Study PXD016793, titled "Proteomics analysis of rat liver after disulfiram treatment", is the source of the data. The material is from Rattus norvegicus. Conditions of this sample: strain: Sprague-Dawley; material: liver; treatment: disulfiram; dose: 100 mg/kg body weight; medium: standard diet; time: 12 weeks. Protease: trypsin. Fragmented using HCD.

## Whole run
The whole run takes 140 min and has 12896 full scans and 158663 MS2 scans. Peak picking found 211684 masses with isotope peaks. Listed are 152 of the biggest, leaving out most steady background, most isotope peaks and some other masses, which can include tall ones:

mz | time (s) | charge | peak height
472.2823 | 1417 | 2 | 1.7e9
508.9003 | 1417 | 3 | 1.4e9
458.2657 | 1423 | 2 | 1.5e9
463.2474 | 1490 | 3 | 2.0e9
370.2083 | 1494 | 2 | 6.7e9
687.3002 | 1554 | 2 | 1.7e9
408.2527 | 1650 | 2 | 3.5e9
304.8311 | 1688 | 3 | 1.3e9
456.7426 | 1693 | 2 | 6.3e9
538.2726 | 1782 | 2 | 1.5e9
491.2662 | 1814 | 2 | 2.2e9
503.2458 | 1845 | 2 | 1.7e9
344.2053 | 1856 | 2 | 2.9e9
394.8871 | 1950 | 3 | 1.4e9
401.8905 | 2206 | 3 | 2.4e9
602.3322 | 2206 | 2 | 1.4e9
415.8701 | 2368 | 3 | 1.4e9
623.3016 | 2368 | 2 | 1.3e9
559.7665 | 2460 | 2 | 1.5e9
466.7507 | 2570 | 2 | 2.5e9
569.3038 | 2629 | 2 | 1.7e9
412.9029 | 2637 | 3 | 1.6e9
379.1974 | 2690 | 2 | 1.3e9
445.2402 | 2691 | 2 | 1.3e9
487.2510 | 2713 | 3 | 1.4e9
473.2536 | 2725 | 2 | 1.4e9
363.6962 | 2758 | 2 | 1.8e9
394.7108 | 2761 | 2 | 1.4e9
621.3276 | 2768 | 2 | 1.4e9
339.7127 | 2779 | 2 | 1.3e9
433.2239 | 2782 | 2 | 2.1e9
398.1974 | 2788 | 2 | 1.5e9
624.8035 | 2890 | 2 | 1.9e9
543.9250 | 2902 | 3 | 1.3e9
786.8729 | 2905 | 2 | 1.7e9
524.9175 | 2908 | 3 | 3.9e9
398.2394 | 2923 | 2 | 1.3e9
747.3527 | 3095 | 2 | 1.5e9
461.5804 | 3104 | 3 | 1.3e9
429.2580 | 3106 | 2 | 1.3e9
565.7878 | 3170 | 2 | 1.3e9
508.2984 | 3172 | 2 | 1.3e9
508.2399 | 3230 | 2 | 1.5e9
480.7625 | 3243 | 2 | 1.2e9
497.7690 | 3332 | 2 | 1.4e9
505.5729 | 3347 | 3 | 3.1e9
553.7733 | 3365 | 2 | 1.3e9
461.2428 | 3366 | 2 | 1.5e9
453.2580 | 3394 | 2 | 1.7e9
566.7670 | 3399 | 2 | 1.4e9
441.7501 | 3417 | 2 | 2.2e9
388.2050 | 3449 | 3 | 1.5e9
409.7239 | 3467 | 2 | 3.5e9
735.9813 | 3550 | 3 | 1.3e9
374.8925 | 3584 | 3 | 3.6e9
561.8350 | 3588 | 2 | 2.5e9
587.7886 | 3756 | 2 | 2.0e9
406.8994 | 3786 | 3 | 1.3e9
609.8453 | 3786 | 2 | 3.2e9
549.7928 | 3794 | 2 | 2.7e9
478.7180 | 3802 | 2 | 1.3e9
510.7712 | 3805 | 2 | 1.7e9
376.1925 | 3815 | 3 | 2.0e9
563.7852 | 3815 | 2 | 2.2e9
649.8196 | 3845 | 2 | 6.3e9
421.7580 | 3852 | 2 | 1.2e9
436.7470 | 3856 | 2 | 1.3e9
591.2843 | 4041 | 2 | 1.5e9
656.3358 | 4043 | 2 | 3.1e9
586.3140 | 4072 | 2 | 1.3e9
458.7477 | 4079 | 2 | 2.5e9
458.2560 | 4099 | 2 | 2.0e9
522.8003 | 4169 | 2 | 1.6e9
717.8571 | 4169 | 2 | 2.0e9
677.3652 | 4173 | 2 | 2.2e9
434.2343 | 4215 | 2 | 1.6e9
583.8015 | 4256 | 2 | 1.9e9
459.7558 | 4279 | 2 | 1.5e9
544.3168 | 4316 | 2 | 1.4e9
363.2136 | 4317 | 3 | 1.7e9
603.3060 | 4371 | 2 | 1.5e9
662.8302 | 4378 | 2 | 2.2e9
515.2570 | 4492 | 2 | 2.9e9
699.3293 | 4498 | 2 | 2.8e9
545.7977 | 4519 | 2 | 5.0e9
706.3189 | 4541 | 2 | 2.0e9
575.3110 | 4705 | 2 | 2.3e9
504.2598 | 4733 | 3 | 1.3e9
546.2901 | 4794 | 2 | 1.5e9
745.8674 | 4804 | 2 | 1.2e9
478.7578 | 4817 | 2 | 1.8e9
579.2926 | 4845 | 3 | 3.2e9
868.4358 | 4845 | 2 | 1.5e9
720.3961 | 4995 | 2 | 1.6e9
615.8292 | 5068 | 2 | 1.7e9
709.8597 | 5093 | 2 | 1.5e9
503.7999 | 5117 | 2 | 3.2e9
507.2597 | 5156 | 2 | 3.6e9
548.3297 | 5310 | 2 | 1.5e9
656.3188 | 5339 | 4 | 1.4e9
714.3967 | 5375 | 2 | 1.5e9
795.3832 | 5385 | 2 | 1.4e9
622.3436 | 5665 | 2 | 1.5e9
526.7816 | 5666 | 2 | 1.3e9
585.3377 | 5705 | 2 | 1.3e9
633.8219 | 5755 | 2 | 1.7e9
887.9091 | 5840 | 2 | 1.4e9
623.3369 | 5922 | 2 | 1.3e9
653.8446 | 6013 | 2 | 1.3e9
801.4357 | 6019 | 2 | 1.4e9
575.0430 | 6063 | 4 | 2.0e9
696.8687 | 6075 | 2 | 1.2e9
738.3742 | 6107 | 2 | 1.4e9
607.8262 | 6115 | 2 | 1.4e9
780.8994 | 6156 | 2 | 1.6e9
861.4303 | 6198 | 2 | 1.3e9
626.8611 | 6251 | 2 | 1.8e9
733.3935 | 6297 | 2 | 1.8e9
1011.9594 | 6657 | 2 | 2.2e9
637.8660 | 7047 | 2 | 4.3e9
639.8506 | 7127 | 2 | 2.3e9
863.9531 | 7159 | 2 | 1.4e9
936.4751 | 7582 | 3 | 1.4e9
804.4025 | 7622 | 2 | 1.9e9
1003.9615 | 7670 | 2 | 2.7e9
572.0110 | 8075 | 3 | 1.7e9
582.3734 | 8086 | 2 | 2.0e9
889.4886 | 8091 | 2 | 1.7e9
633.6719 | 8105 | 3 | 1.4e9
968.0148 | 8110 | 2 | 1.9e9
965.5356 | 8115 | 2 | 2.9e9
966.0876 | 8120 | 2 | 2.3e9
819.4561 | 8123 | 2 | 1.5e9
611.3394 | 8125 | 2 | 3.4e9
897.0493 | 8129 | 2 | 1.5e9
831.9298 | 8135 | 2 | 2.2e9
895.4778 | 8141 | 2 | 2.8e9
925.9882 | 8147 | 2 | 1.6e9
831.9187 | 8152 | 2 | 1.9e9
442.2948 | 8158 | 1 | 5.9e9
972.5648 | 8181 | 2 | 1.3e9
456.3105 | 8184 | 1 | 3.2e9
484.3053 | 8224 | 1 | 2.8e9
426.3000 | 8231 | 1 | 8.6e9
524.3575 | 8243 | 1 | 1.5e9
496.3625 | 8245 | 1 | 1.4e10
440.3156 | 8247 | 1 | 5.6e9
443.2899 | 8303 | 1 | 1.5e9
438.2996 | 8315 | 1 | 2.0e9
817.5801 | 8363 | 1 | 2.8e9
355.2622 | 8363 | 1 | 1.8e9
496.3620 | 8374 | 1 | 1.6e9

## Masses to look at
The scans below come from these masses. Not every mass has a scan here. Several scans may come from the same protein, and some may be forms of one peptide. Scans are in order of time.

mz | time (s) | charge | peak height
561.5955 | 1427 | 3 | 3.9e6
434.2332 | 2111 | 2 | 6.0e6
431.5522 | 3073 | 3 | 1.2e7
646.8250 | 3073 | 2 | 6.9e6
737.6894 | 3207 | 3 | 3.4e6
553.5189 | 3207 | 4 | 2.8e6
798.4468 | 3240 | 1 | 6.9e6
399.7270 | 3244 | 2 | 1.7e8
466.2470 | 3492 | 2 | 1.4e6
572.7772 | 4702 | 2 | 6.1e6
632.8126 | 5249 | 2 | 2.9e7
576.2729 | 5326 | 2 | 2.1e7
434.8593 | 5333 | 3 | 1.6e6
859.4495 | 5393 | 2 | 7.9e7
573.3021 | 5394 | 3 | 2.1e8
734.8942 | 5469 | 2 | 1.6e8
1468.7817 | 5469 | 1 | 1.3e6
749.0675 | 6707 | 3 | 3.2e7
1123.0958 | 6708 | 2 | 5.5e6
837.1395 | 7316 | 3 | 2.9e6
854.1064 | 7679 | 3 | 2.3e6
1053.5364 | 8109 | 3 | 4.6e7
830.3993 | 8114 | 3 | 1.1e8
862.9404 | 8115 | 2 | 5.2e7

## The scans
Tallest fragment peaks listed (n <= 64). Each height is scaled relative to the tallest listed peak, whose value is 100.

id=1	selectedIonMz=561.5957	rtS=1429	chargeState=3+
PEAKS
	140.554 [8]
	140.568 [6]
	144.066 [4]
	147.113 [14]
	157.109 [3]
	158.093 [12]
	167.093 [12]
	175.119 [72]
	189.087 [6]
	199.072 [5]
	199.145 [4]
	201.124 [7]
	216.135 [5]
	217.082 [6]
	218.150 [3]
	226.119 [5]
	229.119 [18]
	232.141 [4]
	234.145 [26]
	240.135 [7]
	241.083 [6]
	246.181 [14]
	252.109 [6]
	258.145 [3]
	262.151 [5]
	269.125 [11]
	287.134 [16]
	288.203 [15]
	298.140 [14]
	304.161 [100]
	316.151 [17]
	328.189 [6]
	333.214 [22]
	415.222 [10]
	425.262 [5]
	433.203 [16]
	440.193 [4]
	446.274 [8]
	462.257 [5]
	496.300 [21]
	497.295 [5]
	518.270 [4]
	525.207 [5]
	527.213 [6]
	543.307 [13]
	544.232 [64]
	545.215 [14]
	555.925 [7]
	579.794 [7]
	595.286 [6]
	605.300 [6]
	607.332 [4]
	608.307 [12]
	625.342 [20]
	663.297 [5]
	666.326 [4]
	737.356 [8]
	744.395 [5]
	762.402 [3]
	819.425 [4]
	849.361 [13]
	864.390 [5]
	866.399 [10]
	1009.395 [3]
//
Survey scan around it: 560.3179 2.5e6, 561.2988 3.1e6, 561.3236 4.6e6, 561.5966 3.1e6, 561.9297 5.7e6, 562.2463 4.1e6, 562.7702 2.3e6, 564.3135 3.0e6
Interpretation: DTNHGPQNH[Carbamidomethyl]EAHLR
Confidence in the match: likely, 65%
Other possibilities: DTNH[Carbamidomethyl]GPQNHEAHLR (unlikely, 5%); something unlisted (unlikely, 30%)
Protein: Cytosolic 10-formyltetrahydrofolate dehydrogenase (Aldh1l1, P28037), if the peptide is right
Annotated peaks for the first candidate:
  157.109 y1-H2O
  158.093 y1-NH3
  175.119 y1
  189.087 a2
  199.072 b2-H2O
  217.082 b2
  288.203 y2
  425.262 y3
  496.300 y4
  525.207 b5
  555.925 p-NH3(3+)
  579.794 y9(2+)
  607.332 y5-H2O
  608.307 y10(2+)
  625.342 y5
  819.425 y6

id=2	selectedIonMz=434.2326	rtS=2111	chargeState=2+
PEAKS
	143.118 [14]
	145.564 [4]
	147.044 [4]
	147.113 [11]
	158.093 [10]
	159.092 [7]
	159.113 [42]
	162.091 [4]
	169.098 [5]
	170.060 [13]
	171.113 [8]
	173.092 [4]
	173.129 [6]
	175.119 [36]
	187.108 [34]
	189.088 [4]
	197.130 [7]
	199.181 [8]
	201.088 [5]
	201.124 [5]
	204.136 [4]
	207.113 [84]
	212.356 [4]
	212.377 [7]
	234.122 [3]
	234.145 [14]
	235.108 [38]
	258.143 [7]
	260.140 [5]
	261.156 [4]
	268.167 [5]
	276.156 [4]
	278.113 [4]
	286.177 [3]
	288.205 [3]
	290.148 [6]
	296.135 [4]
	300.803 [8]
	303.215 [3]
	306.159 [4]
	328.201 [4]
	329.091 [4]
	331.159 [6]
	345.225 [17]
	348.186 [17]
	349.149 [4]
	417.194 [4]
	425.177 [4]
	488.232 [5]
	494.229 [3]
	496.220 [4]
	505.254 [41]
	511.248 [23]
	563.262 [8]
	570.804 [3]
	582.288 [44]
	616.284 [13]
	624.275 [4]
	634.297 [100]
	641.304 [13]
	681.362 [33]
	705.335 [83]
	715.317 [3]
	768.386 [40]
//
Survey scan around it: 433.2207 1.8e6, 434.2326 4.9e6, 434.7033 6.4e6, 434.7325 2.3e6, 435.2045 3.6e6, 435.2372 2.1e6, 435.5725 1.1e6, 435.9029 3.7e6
Interpretation: VSVAYNSK
Confidence in the match: confident, 99%
Protein: Coagulation factor IX (F9, P16296)
Annotated peaks:
  147.113 y1
  159.113 a2
  169.098 b2-H2O
  187.108 b2
  234.145 y2
  258.143 internal SVA
  268.167 b3-H2O
  286.177 b3
  331.159 y3-NH3
  348.186 y3
  349.149 internal AYN
  494.229 y4-NH3
  511.248 y4
  582.288 y5
  681.362 y6
  768.386 y7

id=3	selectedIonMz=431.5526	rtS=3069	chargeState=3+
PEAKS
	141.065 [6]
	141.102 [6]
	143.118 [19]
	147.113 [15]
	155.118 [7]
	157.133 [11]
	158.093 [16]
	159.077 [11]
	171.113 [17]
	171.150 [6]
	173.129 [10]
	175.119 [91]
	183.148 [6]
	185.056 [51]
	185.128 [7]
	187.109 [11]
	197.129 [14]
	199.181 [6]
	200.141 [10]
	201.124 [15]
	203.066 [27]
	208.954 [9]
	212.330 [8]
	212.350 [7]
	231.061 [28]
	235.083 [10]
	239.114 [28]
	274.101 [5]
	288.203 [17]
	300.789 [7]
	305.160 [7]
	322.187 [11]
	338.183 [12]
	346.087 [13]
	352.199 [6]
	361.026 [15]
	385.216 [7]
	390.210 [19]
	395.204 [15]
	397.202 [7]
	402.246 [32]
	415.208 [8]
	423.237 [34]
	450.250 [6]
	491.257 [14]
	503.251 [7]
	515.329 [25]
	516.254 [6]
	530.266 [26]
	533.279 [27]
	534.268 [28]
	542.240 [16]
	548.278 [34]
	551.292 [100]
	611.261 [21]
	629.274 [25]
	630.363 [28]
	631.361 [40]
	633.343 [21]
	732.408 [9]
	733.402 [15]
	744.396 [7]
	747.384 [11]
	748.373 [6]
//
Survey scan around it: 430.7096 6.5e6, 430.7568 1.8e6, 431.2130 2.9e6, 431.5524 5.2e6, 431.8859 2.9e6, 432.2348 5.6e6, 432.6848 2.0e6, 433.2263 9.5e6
Interpretation: THVGM[Oxidation]SIQTFR
Confidence in the match: confident, 99%
Protein: Cytosolic 10-formyltetrahydrofolate dehydrogenase (Aldh1l1, P28037)
Annotated peaks:
  158.093 y1-NH3
  175.119 y1
  239.114 b2
  305.160 y2-NH3
  322.187 y2
  338.183 b3
  395.204 b4
  423.237 y3
  533.279 y4-H2O
  534.268 y4-NH3
  542.240 b5
  551.292 y4
  611.261 b6-H2O
  629.274 b6
  733.402 y6-H2O

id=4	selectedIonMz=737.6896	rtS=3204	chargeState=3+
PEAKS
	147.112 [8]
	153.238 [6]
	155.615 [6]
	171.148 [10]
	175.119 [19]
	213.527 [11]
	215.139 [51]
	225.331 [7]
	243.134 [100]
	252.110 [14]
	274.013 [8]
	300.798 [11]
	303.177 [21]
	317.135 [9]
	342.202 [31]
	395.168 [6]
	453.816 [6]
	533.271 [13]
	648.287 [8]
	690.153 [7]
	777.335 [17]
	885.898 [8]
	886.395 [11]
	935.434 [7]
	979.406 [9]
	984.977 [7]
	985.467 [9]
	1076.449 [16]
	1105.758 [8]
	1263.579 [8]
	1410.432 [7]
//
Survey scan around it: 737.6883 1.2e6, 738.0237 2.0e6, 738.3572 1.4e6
Interpretation: IEVVAGEHNIDEKEDTEQR
Confidence in the match: probable, 90%
Protein: Coagulation factor IX (F9, P16296)
Annotated peaks:
  175.119 y1
  215.139 a2
  243.134 b2
  252.110 internal HN
  303.177 y2
  342.202 b3
  395.168 internal AGEH
  533.271 y4
  648.287 y5
  777.335 y6
  885.898 y15(2+)
  886.395 y15(2+) iso1
  935.434 y16(2+)
  984.977 y17(2+)

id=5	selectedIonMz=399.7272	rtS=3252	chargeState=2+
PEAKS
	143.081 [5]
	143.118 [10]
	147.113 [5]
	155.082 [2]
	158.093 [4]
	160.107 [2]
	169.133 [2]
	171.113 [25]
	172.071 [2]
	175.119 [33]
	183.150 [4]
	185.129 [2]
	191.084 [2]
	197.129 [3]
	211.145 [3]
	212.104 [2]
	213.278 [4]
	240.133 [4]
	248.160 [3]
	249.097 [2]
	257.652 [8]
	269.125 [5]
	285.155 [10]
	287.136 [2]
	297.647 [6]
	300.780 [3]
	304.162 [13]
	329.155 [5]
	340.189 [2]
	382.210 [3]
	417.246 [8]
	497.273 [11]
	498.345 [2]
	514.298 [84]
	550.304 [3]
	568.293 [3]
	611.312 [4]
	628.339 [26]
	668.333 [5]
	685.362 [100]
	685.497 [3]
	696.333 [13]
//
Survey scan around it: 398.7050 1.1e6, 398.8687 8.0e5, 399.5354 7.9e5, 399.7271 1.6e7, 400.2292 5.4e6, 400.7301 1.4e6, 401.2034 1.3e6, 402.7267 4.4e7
Interpretation: IGNPLER
Confidence in the match: confident, 99%
Protein: Cytosolic 10-formyltetrahydrofolate dehydrogenase (Aldh1l1, P28037)
Annotated peaks:
  143.118 a2
  158.093 y1-NH3
  171.113 b2
  172.071 internal GN
  175.119 y1
  183.150 internal PL-CO
  211.145 internal PL
  212.104 internal NP
  257.652 y4(2+)
  269.125 internal GNP
  285.155 b3
  287.136 y2-NH3
  304.162 y2
  340.189 internal PLE
  382.210 b4
  417.246 y3
  497.273 y4-NH3
  514.298 y4
  611.312 y5-NH3
  628.339 y5
  668.333 y6-NH3
  685.362 y6

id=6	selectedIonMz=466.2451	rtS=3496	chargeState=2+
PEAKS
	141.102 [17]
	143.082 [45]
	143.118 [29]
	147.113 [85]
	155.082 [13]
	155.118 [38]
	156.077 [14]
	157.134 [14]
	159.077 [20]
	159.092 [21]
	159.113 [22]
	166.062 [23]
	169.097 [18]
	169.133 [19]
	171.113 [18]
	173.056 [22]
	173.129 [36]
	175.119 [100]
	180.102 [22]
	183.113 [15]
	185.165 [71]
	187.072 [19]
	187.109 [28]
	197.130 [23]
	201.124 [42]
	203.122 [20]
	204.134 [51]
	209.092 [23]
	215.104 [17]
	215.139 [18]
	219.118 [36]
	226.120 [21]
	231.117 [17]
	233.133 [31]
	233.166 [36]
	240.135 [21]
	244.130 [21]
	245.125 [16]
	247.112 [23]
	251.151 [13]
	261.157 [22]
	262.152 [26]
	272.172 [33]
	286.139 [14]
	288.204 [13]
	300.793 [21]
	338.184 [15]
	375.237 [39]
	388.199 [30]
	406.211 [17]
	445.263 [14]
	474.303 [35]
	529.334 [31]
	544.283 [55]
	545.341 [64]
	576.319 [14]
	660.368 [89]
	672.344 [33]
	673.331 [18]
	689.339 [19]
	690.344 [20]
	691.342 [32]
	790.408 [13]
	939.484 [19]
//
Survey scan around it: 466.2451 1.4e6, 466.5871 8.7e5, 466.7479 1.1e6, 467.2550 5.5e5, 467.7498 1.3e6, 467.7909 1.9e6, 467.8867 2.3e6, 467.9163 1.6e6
Interpretation: GDVDAVLSR
Confidence in the match: confident, 99%
Protein: Cytosolic 10-formyltetrahydrofolate dehydrogenase (Aldh1l1, P28037)
Annotated peaks:
  173.056 b2
  175.119 y1
  244.130 a3
  245.125 y2-NH3
  262.152 y2
  286.139 internal VDA
  375.237 y3
  474.303 y4
  545.341 y5
  660.368 y6

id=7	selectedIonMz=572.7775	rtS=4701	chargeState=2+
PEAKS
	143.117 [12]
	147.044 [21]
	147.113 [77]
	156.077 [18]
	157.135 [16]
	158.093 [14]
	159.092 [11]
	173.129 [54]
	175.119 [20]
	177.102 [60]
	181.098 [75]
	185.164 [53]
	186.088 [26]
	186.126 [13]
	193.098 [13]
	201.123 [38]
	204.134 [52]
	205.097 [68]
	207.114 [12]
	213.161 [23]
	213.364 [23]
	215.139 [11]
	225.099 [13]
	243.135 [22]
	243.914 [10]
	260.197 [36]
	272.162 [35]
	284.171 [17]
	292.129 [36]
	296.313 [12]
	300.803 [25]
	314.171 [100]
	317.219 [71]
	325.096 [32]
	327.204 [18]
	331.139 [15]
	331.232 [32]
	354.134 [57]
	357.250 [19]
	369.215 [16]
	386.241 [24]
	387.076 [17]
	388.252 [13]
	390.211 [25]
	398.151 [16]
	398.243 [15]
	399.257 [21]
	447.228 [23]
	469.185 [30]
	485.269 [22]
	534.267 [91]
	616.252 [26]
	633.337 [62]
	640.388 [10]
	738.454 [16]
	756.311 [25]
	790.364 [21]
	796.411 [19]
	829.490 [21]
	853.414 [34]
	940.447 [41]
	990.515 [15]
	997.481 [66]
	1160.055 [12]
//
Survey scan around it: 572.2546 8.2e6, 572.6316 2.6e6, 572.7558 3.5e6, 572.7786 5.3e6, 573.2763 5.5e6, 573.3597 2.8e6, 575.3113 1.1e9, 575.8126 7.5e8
Interpretation: FGSGYVSGWGK
Confidence in the match: confident, 99%
Protein: Coagulation factor IX (F9, P16296)
Annotated peaks:
  147.113 y1
  159.092 imm. W
  177.102 a2
  204.134 y2
  205.097 b2
  292.129 b3
  331.139 b4-H2O
  390.211 y3
  447.228 y4
  534.267 y5
  633.337 y6
  796.411 y7
  853.414 y8
  940.447 y9
  997.481 y10

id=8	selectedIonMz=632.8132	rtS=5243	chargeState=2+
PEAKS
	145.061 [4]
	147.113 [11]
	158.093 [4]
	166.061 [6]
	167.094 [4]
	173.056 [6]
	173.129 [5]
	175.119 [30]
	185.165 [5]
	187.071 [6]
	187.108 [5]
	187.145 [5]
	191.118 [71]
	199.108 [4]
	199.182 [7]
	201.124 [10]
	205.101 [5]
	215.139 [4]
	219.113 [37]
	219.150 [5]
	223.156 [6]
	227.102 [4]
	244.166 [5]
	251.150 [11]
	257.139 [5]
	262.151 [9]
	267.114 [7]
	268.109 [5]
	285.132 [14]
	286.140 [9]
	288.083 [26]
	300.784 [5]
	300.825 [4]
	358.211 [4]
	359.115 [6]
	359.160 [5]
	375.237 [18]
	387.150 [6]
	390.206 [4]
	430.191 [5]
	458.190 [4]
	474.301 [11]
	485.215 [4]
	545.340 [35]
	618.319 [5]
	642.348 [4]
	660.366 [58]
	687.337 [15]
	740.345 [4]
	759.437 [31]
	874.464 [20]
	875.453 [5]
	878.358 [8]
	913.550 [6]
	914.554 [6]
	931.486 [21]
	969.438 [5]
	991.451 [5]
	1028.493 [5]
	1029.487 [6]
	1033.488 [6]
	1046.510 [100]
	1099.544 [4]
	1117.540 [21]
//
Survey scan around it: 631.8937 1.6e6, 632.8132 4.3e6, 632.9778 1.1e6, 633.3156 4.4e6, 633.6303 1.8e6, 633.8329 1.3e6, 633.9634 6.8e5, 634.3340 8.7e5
Relative to scan 6, the neutral mass is about 333.14 Da heavier. Recurring here: that scan's y1, y2, y3, y4, y5 and y6.
Interpretation: FADGDVDAVLSR
Confidence in the match: confident, 99%
Protein: Cytosolic 10-formyltetrahydrofolate dehydrogenase (Aldh1l1, P28037)
Annotated peaks:
  145.061 internal DG-CO
  158.093 y1-NH3
  173.056 internal DG
  173.129 internal LS-CO
  175.119 y1
  187.071 internal AD
  191.118 a2
  201.124 internal LS
  219.113 b2
  262.151 y2
  286.140 internal VDA
  288.083 internal DGD
  358.211 y3-NH3
  375.237 y3
  387.150 internal DGDV
  474.301 y4
  545.340 y5
  660.366 y6
  759.437 y7
  874.464 y8
  931.486 y9
  1028.493 y10-H2O
  1029.487 y10-NH3
  1046.510 y10
  1099.544 y11-H2O
  1117.540 y11

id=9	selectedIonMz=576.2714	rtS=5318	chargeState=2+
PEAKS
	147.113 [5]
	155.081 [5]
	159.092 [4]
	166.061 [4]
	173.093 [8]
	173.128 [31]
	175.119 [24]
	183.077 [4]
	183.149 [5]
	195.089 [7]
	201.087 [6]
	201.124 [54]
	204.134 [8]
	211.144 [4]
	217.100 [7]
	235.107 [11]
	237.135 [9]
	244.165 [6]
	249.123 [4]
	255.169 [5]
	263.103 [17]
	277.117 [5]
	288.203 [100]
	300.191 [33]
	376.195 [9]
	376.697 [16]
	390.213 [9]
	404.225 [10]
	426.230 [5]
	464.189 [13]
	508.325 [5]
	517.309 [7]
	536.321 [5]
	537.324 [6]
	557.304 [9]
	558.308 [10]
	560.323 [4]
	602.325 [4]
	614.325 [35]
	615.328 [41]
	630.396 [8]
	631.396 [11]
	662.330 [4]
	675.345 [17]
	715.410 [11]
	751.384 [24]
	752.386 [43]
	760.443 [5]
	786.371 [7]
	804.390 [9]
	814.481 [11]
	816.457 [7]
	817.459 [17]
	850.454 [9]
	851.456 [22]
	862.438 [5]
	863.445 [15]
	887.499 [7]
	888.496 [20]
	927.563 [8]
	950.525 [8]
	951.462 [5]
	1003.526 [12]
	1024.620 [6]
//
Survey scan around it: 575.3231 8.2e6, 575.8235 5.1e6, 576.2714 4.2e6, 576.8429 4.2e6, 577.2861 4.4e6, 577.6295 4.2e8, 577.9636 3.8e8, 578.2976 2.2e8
Interpretation: EAFEN[Deamidated]GLWGK
Confidence in the match: probable, 90%
Protein: Cytosolic 10-formyltetrahydrofolate dehydrogenase (Aldh1l1, P28037)
Annotated peaks:
  147.113 y1
  159.092 imm. W
  173.093 a2
  183.077 b2-H2O
  201.087 b2
  204.134 y2
  390.213 y3
  560.323 y5
  675.345 y6
  786.371 y7-H2O
  804.390 y7
  951.462 y8

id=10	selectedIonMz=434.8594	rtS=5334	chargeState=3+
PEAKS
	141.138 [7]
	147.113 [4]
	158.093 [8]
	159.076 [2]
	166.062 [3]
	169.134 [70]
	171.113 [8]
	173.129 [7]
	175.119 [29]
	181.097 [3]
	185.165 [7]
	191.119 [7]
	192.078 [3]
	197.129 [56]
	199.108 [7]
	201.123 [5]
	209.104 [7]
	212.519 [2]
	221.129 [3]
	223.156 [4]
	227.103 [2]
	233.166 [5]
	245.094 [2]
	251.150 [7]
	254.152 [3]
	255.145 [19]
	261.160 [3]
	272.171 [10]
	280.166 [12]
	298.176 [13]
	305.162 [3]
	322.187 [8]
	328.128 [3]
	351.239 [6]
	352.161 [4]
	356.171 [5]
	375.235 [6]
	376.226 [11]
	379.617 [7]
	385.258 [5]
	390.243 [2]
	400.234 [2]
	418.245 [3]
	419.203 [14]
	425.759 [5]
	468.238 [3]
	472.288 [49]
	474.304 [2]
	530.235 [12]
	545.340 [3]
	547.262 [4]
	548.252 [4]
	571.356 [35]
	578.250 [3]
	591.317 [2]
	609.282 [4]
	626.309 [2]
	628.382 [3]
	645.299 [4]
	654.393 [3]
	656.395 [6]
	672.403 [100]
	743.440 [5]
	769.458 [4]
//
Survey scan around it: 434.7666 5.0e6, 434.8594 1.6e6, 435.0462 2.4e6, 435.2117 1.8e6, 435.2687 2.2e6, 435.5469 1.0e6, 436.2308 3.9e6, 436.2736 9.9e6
Interpretation: FADGDVDAVLSR, carrying a calcium ion in place of two protons (+37.947 Da) at an undetermined site
Confidence in the match: possible, 40%
Other possibilities: something unlisted (possible, 60%)
Protein: Cytosolic 10-formyltetrahydrofolate dehydrogenase (Aldh1l1, P28037), if the peptide is right
Annotated peaks:
  158.093 y1-NH3
  175.119 y1
  191.119 a2
  375.235 y3
  474.304 y4
  545.340 y5
  578.250 y11(2+)

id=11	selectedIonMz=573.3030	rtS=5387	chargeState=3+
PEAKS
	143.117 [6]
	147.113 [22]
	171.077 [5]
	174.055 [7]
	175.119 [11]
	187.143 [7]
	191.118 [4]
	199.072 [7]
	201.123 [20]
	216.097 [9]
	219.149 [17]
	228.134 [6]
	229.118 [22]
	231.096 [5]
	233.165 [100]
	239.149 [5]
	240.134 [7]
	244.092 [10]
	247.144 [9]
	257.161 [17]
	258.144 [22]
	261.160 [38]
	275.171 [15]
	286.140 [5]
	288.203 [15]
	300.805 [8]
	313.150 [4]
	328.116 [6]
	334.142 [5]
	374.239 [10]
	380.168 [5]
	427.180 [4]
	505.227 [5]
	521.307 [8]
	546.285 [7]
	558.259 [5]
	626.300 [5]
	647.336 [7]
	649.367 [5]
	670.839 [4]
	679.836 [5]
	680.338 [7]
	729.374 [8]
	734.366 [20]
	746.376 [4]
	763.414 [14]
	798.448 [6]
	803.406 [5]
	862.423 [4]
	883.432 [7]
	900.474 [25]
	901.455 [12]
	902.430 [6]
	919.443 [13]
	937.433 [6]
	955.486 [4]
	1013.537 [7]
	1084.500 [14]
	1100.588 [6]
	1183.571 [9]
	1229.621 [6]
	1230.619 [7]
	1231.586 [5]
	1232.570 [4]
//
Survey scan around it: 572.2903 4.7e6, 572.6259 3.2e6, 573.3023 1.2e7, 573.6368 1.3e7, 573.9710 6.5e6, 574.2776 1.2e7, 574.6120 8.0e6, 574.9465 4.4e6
Interpretation: LFVEESIHNQFVQK
Confidence in the match: confident, 99%
Protein: Cytosolic 10-formyltetrahydrofolate dehydrogenase (Aldh1l1, P28037)
Annotated peaks:
  147.113 y1
  201.123 internal SI
  219.149 internal FV-CO
  228.134 internal VQ
  229.118 internal VE
  233.165 a2
  247.144 internal FV
  257.161 y2-H2O
  258.144 y2-NH3
  261.160 b2
  275.171 y2
  374.239 y3
  380.168 internal HNQ
  505.227 internal FVEE
  521.307 y4
  649.367 y5
  670.839 y11-H2O(2+)
  679.836 y11(2+)
  680.338 y11(2+) iso1
  729.374 y12(2+)
  746.376 y6-NH3
  763.414 y6
  883.432 y7-NH3
  900.474 y7
  955.486 b8
  1013.537 y8
  1100.588 y9
  1229.621 y10
  1230.619 y10 iso1

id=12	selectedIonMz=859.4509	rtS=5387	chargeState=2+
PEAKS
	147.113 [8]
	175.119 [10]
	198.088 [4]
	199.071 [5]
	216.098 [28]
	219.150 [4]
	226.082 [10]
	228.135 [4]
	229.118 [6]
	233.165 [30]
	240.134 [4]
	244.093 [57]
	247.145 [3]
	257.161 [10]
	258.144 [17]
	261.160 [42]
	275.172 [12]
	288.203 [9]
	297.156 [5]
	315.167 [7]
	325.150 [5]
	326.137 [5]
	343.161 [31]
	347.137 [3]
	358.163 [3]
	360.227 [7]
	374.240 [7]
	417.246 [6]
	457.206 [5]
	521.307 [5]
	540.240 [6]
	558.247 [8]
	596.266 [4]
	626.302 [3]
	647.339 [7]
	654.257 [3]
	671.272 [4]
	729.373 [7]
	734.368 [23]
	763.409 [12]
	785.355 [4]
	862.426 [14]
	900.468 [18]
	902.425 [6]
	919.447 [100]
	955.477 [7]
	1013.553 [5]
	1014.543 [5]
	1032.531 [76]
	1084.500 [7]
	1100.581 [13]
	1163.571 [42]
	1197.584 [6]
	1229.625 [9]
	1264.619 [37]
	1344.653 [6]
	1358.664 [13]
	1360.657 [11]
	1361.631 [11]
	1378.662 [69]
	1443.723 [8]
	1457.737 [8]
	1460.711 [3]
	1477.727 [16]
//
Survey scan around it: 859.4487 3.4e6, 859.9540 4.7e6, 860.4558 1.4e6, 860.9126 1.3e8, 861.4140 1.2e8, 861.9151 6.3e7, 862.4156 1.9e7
The same neutral mass as scan 11, at another charge and at about the same time. The peaks in common include that scan's y3, y4, y6, y7, y8, y9, y10 and y12(2+).
Interpretation: LFVEESIHNQFVQK
Confidence in the match: confident, 99%
Protein: Cytosolic 10-formyltetrahydrofolate dehydrogenase (Aldh1l1, P28037)
Annotated peaks:
  147.113 y1
  233.165 a2
  257.161 y2-H2O
  258.144 y2-NH3
  261.160 b2
  275.172 y2
  358.163 internal VEE
  360.227 b3
  374.240 y3
  521.307 y4
  729.373 y12(2+)
  763.409 y6
  900.468 y7
  955.477 b8
  1013.553 y8
  1100.581 y9
  1197.584 b10
  1229.625 y10
  1344.653 b11
  1358.664 y11
  1443.723 b12
  1457.737 y12

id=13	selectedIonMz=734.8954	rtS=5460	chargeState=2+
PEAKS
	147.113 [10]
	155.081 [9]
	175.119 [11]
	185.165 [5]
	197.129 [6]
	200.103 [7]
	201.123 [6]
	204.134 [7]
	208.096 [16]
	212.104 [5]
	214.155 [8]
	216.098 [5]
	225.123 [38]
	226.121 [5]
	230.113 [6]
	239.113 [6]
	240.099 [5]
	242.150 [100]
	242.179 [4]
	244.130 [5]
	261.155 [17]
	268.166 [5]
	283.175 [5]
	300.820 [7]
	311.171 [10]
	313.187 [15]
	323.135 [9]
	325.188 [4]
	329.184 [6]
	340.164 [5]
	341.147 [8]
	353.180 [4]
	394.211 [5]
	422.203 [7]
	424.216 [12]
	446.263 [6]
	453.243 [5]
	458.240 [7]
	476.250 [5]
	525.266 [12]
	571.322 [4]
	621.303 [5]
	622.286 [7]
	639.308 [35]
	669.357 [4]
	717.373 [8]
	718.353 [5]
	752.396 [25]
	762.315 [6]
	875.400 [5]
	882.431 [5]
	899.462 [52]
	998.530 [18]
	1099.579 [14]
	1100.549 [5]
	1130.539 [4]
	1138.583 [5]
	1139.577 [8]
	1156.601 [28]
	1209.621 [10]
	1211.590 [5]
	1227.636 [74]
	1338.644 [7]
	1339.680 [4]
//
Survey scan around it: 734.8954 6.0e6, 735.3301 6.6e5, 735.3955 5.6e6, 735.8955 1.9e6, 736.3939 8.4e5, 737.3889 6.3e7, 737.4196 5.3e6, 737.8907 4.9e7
Interpretation: LQAGTVFINTYNK
Confidence in the match: confident, 99%
Protein: Cytosolic 10-formyltetrahydrofolate dehydrogenase (Aldh1l1, P28037)
Annotated peaks:
  147.113 y1
  200.103 internal QA
  201.123 internal TV
  212.104 internal AGT-H2O
  214.155 a2
  216.098 internal NT
  225.123 b2-NH3
  230.113 internal AGT
  242.150 b2
  244.130 y2-NH3
  261.155 y2
  311.171 internal INT-H2O
  313.187 b3
  329.184 internal INT
  353.180 b4-NH3
  424.216 y3
  453.243 b5-H2O
  476.250 internal FINT
  525.266 y4
  621.303 y5-H2O
  622.286 y5-NH3
  639.308 y5
  752.396 y6
  882.431 y7-NH3
  899.462 y7
  998.530 y8
  1099.579 y9
  1138.583 y10-H2O
  1139.577 y10-NH3
  1156.601 y10
  1209.621 y11-H2O
  1227.636 y11

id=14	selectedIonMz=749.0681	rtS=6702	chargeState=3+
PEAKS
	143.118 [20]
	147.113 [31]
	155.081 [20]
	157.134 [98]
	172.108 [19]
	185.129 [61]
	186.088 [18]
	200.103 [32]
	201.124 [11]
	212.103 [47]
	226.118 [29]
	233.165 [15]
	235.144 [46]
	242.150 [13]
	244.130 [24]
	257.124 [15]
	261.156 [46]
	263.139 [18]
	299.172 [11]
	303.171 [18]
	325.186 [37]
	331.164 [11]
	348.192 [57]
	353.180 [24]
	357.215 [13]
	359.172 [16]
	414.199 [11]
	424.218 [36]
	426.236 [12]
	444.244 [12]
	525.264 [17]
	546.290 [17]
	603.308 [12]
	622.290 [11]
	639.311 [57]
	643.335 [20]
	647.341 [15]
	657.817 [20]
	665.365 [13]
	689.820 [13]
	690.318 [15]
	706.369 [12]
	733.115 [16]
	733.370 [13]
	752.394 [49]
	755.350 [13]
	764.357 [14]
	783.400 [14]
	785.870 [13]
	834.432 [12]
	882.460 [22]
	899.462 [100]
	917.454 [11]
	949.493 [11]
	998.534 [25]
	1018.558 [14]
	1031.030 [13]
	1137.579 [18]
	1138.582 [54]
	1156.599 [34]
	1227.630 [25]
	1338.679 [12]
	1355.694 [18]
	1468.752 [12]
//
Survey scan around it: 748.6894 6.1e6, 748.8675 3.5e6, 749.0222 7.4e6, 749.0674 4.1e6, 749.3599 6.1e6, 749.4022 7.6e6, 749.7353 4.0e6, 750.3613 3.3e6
Against scan 13, this peptide measures about 776.41 Da heavier. Shared peaks include scan 13's y3, y4, y5, y6, y7, y8, y10 and y11. Shifted by that mass: that scan's b2 to 1018.558 (b9 here).
Interpretation: ALYVSDKLQAGTVFINTYNK
Confidence in the match: confident, 99%
Protein: Cytosolic 10-formyltetrahydrofolate dehydrogenase (Aldh1l1, P28037)
Annotated peaks:
  147.113 y1
  157.134 a2
  172.108 internal QA-CO
  185.129 b2
  200.103 internal QA
  201.124 internal TV
  242.150 internal LQ
  244.130 y2-NH3
  257.124 internal QAG
  261.156 y2
  263.139 y4(2+)
  331.164 internal SDK
  348.192 b3
  357.215 internal DKL
  424.218 y3
  444.244 internal SDKL
  525.264 y4
  622.290 y5-NH3
  639.311 y5
  665.365 b13-NH3(2+)
  752.394 y6
  899.462 y7
  949.493 y17(2+)
  998.534 y8
  1018.558 b9
  1031.030 y18(2+)
  1138.582 y10-H2O
  1156.599 y10
  1227.630 y11
  1338.679 y12-NH3
  1355.694 y12

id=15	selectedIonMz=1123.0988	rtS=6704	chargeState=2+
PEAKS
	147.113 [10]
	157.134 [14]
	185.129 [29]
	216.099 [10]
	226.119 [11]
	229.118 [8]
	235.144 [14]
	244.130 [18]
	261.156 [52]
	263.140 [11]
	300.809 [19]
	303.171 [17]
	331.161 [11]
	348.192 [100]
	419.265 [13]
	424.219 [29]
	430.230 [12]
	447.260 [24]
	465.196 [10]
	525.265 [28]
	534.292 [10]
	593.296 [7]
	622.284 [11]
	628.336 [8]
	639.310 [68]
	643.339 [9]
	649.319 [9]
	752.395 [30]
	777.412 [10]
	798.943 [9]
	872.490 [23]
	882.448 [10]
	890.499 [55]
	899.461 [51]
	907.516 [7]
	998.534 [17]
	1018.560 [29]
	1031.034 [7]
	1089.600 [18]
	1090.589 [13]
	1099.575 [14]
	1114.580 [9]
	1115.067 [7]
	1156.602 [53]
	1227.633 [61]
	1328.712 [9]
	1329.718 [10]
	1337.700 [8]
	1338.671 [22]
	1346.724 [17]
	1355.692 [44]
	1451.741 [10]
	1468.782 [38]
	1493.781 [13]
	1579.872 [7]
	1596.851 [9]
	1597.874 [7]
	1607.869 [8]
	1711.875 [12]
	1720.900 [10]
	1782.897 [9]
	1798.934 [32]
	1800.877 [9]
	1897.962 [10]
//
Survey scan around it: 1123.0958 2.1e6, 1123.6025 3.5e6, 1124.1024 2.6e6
Same neutral mass as scan 14, in a different charge state and at about the same time. Shared peaks include scan 14's y5, y6, y7, y8, y10, y11, y12 and y18(2+).
Interpretation: ALYVSDKLQAGTVFINTYNK
Confidence in the match: confident, 99%
Protein: Cytosolic 10-formyltetrahydrofolate dehydrogenase (Aldh1l1, P28037)
Annotated peaks:
  147.113 y1
  157.134 a2
  185.129 b2
  216.099 internal NT
  235.144 internal YV-CO
  244.130 y2-NH3
  261.156 y2
  263.140 internal YV
  331.161 internal SDK
  348.192 b3
  419.265 a4
  424.219 y3
  430.230 internal VSDK
  447.260 b4
  465.196 internal YVSD
  525.265 y4
  534.292 b5
  622.284 y5-NH3
  639.310 y5
  649.319 b6
  752.395 y6
  777.412 b7
  798.943 y14(2+)
  872.490 b8-H2O
  882.448 y7-NH3
  890.499 b8
  899.461 y7
  998.534 y8
  1018.560 b9
  1031.034 y18(2+)
  1089.600 b10
  1099.575 y9
  1114.580 p-NH3(2+)
  1156.602 y10
  1227.633 y11
  1328.712 b13-H2O
  1329.718 b13-NH3
  1337.700 y12-H2O
  1338.671 y12-NH3
  1346.724 b13
  1355.692 y12
  1451.741 y13-NH3
  1468.782 y13
  1493.781 b14
  1798.934 y16

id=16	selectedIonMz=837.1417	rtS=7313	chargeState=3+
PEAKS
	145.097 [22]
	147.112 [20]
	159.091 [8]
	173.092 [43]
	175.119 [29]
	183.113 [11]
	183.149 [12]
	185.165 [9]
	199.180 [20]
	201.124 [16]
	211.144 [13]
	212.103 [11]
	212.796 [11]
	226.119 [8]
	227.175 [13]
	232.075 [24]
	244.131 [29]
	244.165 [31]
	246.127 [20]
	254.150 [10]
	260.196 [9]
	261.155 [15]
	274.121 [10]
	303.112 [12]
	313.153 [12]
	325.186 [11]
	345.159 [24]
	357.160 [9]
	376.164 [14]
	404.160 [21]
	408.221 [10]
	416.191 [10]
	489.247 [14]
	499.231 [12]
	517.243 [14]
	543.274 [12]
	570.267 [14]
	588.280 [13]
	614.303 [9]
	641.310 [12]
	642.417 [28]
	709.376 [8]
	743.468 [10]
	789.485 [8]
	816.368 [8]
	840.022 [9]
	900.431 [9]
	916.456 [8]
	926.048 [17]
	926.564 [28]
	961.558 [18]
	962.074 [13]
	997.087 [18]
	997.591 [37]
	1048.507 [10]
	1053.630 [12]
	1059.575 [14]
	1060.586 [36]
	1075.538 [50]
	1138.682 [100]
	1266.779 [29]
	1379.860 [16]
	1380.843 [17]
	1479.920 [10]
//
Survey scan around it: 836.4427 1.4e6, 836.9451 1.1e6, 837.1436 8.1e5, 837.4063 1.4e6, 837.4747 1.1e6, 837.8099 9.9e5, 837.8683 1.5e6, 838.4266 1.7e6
Interpretation: TAAC[Carbamidomethyl]LAAGN[Deamidated]TVVIKPAQVTPLTALK
Confidence in the match: probable, 95%
Protein: Cytosolic 10-formyltetrahydrofolate dehydrogenase (Aldh1l1, P28037)
Annotated peaks:
  145.097 a2
  147.112 y1
  173.092 b2
  183.113 internal TV-H2O
  183.149 internal PL-CO
  201.124 internal TV
  211.144 internal PL
  226.119 b3-H2O
  232.075 internal AC[Carbamidomethyl]
  244.131 b3
  246.127 internal C[Carbamidomethyl]L-CO
  260.196 y2
  274.121 internal C[Carbamidomethyl]L
  303.112 internal AAC[Carbamidomethyl]
  345.159 internal AC[Carbamidomethyl]L
  376.164 a4
  404.160 b4
  489.247 a5
  499.231 b5-H2O
  517.243 b5
  570.267 b6-H2O
  588.280 b6
  641.310 b7-H2O
  642.417 y6
  743.468 y7
  840.022 y16(2+)
  926.048 y18(2+)
  961.558 y19(2+)
  997.087 y20(2+)
  997.591 y20(2+) iso1
  1053.630 y21(2+)
  1138.682 y11
  1266.779 y12
  1379.860 y13

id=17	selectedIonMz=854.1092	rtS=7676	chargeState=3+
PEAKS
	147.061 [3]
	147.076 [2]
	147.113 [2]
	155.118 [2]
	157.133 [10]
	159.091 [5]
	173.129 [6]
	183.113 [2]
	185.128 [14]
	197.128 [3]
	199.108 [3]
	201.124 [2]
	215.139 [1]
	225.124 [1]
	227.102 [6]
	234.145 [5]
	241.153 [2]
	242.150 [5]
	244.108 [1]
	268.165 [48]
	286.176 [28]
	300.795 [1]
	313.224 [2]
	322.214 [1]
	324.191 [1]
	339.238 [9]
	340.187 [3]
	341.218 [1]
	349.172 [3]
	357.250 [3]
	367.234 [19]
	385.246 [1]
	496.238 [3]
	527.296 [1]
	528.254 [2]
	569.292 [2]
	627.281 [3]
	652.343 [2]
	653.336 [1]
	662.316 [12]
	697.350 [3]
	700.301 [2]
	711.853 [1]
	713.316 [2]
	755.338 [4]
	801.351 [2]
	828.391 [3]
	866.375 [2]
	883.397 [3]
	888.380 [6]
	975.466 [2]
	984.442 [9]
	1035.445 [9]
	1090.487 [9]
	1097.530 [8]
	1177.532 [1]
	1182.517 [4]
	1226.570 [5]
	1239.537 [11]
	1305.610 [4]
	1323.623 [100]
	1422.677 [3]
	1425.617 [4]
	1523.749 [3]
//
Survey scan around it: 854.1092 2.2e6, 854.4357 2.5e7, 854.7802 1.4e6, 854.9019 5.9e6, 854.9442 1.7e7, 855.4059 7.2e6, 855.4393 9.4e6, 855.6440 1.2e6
Interpretation: no confident match

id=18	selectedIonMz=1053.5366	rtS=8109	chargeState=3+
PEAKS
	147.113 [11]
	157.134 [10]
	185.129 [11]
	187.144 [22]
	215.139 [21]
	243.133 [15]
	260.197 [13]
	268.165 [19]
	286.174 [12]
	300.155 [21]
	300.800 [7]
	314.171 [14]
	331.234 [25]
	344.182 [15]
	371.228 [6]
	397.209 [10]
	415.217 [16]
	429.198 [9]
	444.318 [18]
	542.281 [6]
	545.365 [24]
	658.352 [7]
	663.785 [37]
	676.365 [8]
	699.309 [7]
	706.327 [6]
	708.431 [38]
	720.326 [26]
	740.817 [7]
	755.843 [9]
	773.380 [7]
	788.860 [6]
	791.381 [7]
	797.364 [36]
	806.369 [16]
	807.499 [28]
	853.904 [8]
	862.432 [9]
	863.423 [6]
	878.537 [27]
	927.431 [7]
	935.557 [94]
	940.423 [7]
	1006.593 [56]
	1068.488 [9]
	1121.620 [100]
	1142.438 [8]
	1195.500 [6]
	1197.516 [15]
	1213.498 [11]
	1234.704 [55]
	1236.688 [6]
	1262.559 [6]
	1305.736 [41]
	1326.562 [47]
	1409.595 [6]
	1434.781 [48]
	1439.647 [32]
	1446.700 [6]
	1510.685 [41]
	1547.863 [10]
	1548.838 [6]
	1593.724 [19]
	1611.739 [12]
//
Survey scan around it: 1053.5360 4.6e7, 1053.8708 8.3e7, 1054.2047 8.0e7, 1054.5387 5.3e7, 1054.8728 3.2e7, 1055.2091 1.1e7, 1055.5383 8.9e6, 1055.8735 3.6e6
Interpretation: LADVM[Oxidation]EQHQEELATIEALDAGAVYTLALK
Confidence in the match: confident, 99%
Protein: Cytosolic 10-formyltetrahydrofolate dehydrogenase (Aldh1l1, P28037)
Annotated peaks:
  147.113 y1
  157.134 a2
  185.129 b2
  187.144 internal TI-CO
  215.139 internal TI
  243.133 internal EL
  260.197 y2
  268.165 internal LAT-H2O
  286.174 internal LAT
  300.155 b3
  314.171 internal ELA
  331.234 y3
  344.182 internal TIE
  415.217 internal ELAT
  429.198 internal EALD
  444.318 y4
  545.365 y5
  663.785 b11(2+)
  708.431 y6
  720.326 b12(2+)
  755.843 b13(2+)
  797.364 b14-H2O(2+)
  806.369 b14(2+)
  807.499 y7
  853.904 b15-H2O(2+)
  878.537 y8
  927.431 b16(2+)
  935.557 y9
  940.423 b8
  1006.593 y10
  1121.620 y11
  1197.516 b10
  1234.704 y12
  1262.559 b11-CH4SO
  1305.736 y13
  1326.562 b11
  1434.781 y14
  1439.647 b12
  1510.685 b13
  1547.863 y15
  1593.724 b14-H2O
  1611.739 b14

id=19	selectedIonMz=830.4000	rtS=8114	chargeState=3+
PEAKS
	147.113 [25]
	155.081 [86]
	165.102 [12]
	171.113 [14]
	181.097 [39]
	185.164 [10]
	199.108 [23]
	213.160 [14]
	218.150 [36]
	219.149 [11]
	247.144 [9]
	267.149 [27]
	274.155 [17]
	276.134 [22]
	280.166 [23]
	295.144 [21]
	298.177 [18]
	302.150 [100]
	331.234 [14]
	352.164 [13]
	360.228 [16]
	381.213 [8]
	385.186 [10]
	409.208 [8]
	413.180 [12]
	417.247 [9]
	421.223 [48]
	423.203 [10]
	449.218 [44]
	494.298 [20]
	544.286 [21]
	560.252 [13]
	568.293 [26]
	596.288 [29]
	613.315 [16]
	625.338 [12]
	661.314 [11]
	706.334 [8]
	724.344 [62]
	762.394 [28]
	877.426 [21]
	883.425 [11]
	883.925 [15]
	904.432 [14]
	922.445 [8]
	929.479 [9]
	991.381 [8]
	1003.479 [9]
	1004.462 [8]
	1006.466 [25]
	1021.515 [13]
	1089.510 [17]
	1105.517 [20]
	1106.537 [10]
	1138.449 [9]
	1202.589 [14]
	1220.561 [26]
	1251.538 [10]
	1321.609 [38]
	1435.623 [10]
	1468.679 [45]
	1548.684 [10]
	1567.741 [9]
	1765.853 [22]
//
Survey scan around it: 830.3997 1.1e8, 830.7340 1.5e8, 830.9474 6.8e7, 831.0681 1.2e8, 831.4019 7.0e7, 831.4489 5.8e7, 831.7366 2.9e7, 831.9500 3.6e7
Interpretation: PGFFFQPTVFTDVEDHMYIAK
Confidence in the match: confident, 99%
Protein: Cytosolic 10-formyltetrahydrofolate dehydrogenase (Aldh1l1, P28037)
Annotated peaks:
  147.113 y1
  155.081 b2
  171.113 internal PT-CO
  181.097 internal PT-H2O
  199.108 internal PT
  218.150 y2
  219.149 internal VF-CO
  247.144 internal VF
  267.149 internal FF-CO
  274.155 a3
  276.134 internal FQ
  280.166 internal PTV-H2O
  295.144 internal FF
  298.177 internal PTV
  302.150 b3
  331.234 y3
  352.164 internal GFF
  421.223 a4
  423.203 internal FFQ
  449.218 b4
  494.298 y4
  568.293 a5
  596.288 b5
  625.338 y5
  661.314 y11(2+)
  706.334 b6-H2O
  724.344 b6
  762.394 y6
  877.426 y7
  883.425 y15(2+)
  883.925 y15(2+) iso1
  904.432 b8-H2O
  922.445 b8
  1006.466 y8
  1021.515 b9
  1220.561 y10
  1321.609 y11
  1468.679 y12
  1567.741 y13
  1765.853 y15

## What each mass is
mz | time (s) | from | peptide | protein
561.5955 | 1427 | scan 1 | DTNHGPQNH[Carbamidomethyl]EAHLR (uncertain) | Aldh1l1, if the peptide is right
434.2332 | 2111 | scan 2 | VSVAYNSK | F9
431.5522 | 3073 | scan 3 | THVGM[Oxidation]SIQTFR | Aldh1l1
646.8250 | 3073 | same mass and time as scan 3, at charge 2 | THVGM[Oxidation]SIQTFR | Aldh1l1
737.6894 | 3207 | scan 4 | IEVVAGEHNIDEKEDTEQR | F9
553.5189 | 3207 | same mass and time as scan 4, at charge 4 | IEVVAGEHNIDEKEDTEQR | F9
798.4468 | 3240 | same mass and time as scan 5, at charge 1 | IGNPLER | Aldh1l1
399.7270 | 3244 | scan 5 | IGNPLER | Aldh1l1
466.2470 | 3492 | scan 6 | GDVDAVLSR | Aldh1l1
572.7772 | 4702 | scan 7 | FGSGYVSGWGK | F9
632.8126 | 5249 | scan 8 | FADGDVDAVLSR | Aldh1l1
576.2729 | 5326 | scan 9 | EAFEN[Deamidated]GLWGK | Aldh1l1
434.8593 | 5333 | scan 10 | FADGDVDAVLSR and a calcium ion in place of two protons (+37.947 Da), position not fixed by the fragments (only a guess) | Aldh1l1, if the peptide is right
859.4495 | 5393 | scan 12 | LFVEESIHNQFVQK | Aldh1l1
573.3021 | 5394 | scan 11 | LFVEESIHNQFVQK | Aldh1l1
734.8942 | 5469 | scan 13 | LQAGTVFINTYNK | Aldh1l1
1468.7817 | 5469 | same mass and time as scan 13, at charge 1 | LQAGTVFINTYNK | Aldh1l1
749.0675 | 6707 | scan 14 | ALYVSDKLQAGTVFINTYNK | Aldh1l1
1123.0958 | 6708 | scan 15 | ALYVSDKLQAGTVFINTYNK | Aldh1l1
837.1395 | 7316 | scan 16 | TAAC[Carbamidomethyl]LAAGN[Deamidated]TVVIKPAQVTPLTALK | Aldh1l1
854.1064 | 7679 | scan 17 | unknown | -
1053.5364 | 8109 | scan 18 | LADVM[Oxidation]EQHQEELATIEALDAGAVYTLALK | Aldh1l1
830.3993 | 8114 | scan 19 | PGFFFQPTVFTDVEDHMYIAK | Aldh1l1
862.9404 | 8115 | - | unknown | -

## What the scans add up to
- Scans 2, 4 and 7: 3 peptides of Coagulation factor IX (F9, P16296). These scans cover residues 174-181, 276-294 and 349-359 of its 462 residues.
- Scans 3, 5, 6, 8, 9, 11, 12, 13, 14, 15, 16, 18 and 19: 11 peptides of Cytosolic 10-formyltetrahydrofolate dehydrogenase (Aldh1l1, P28037). These scans cover residues 470-479, 492-531, 584-608, 713-726, 736-742, 782-802, 815-826 and 846-865 of its 902 residues. Scans 1 and 10 may belong here too.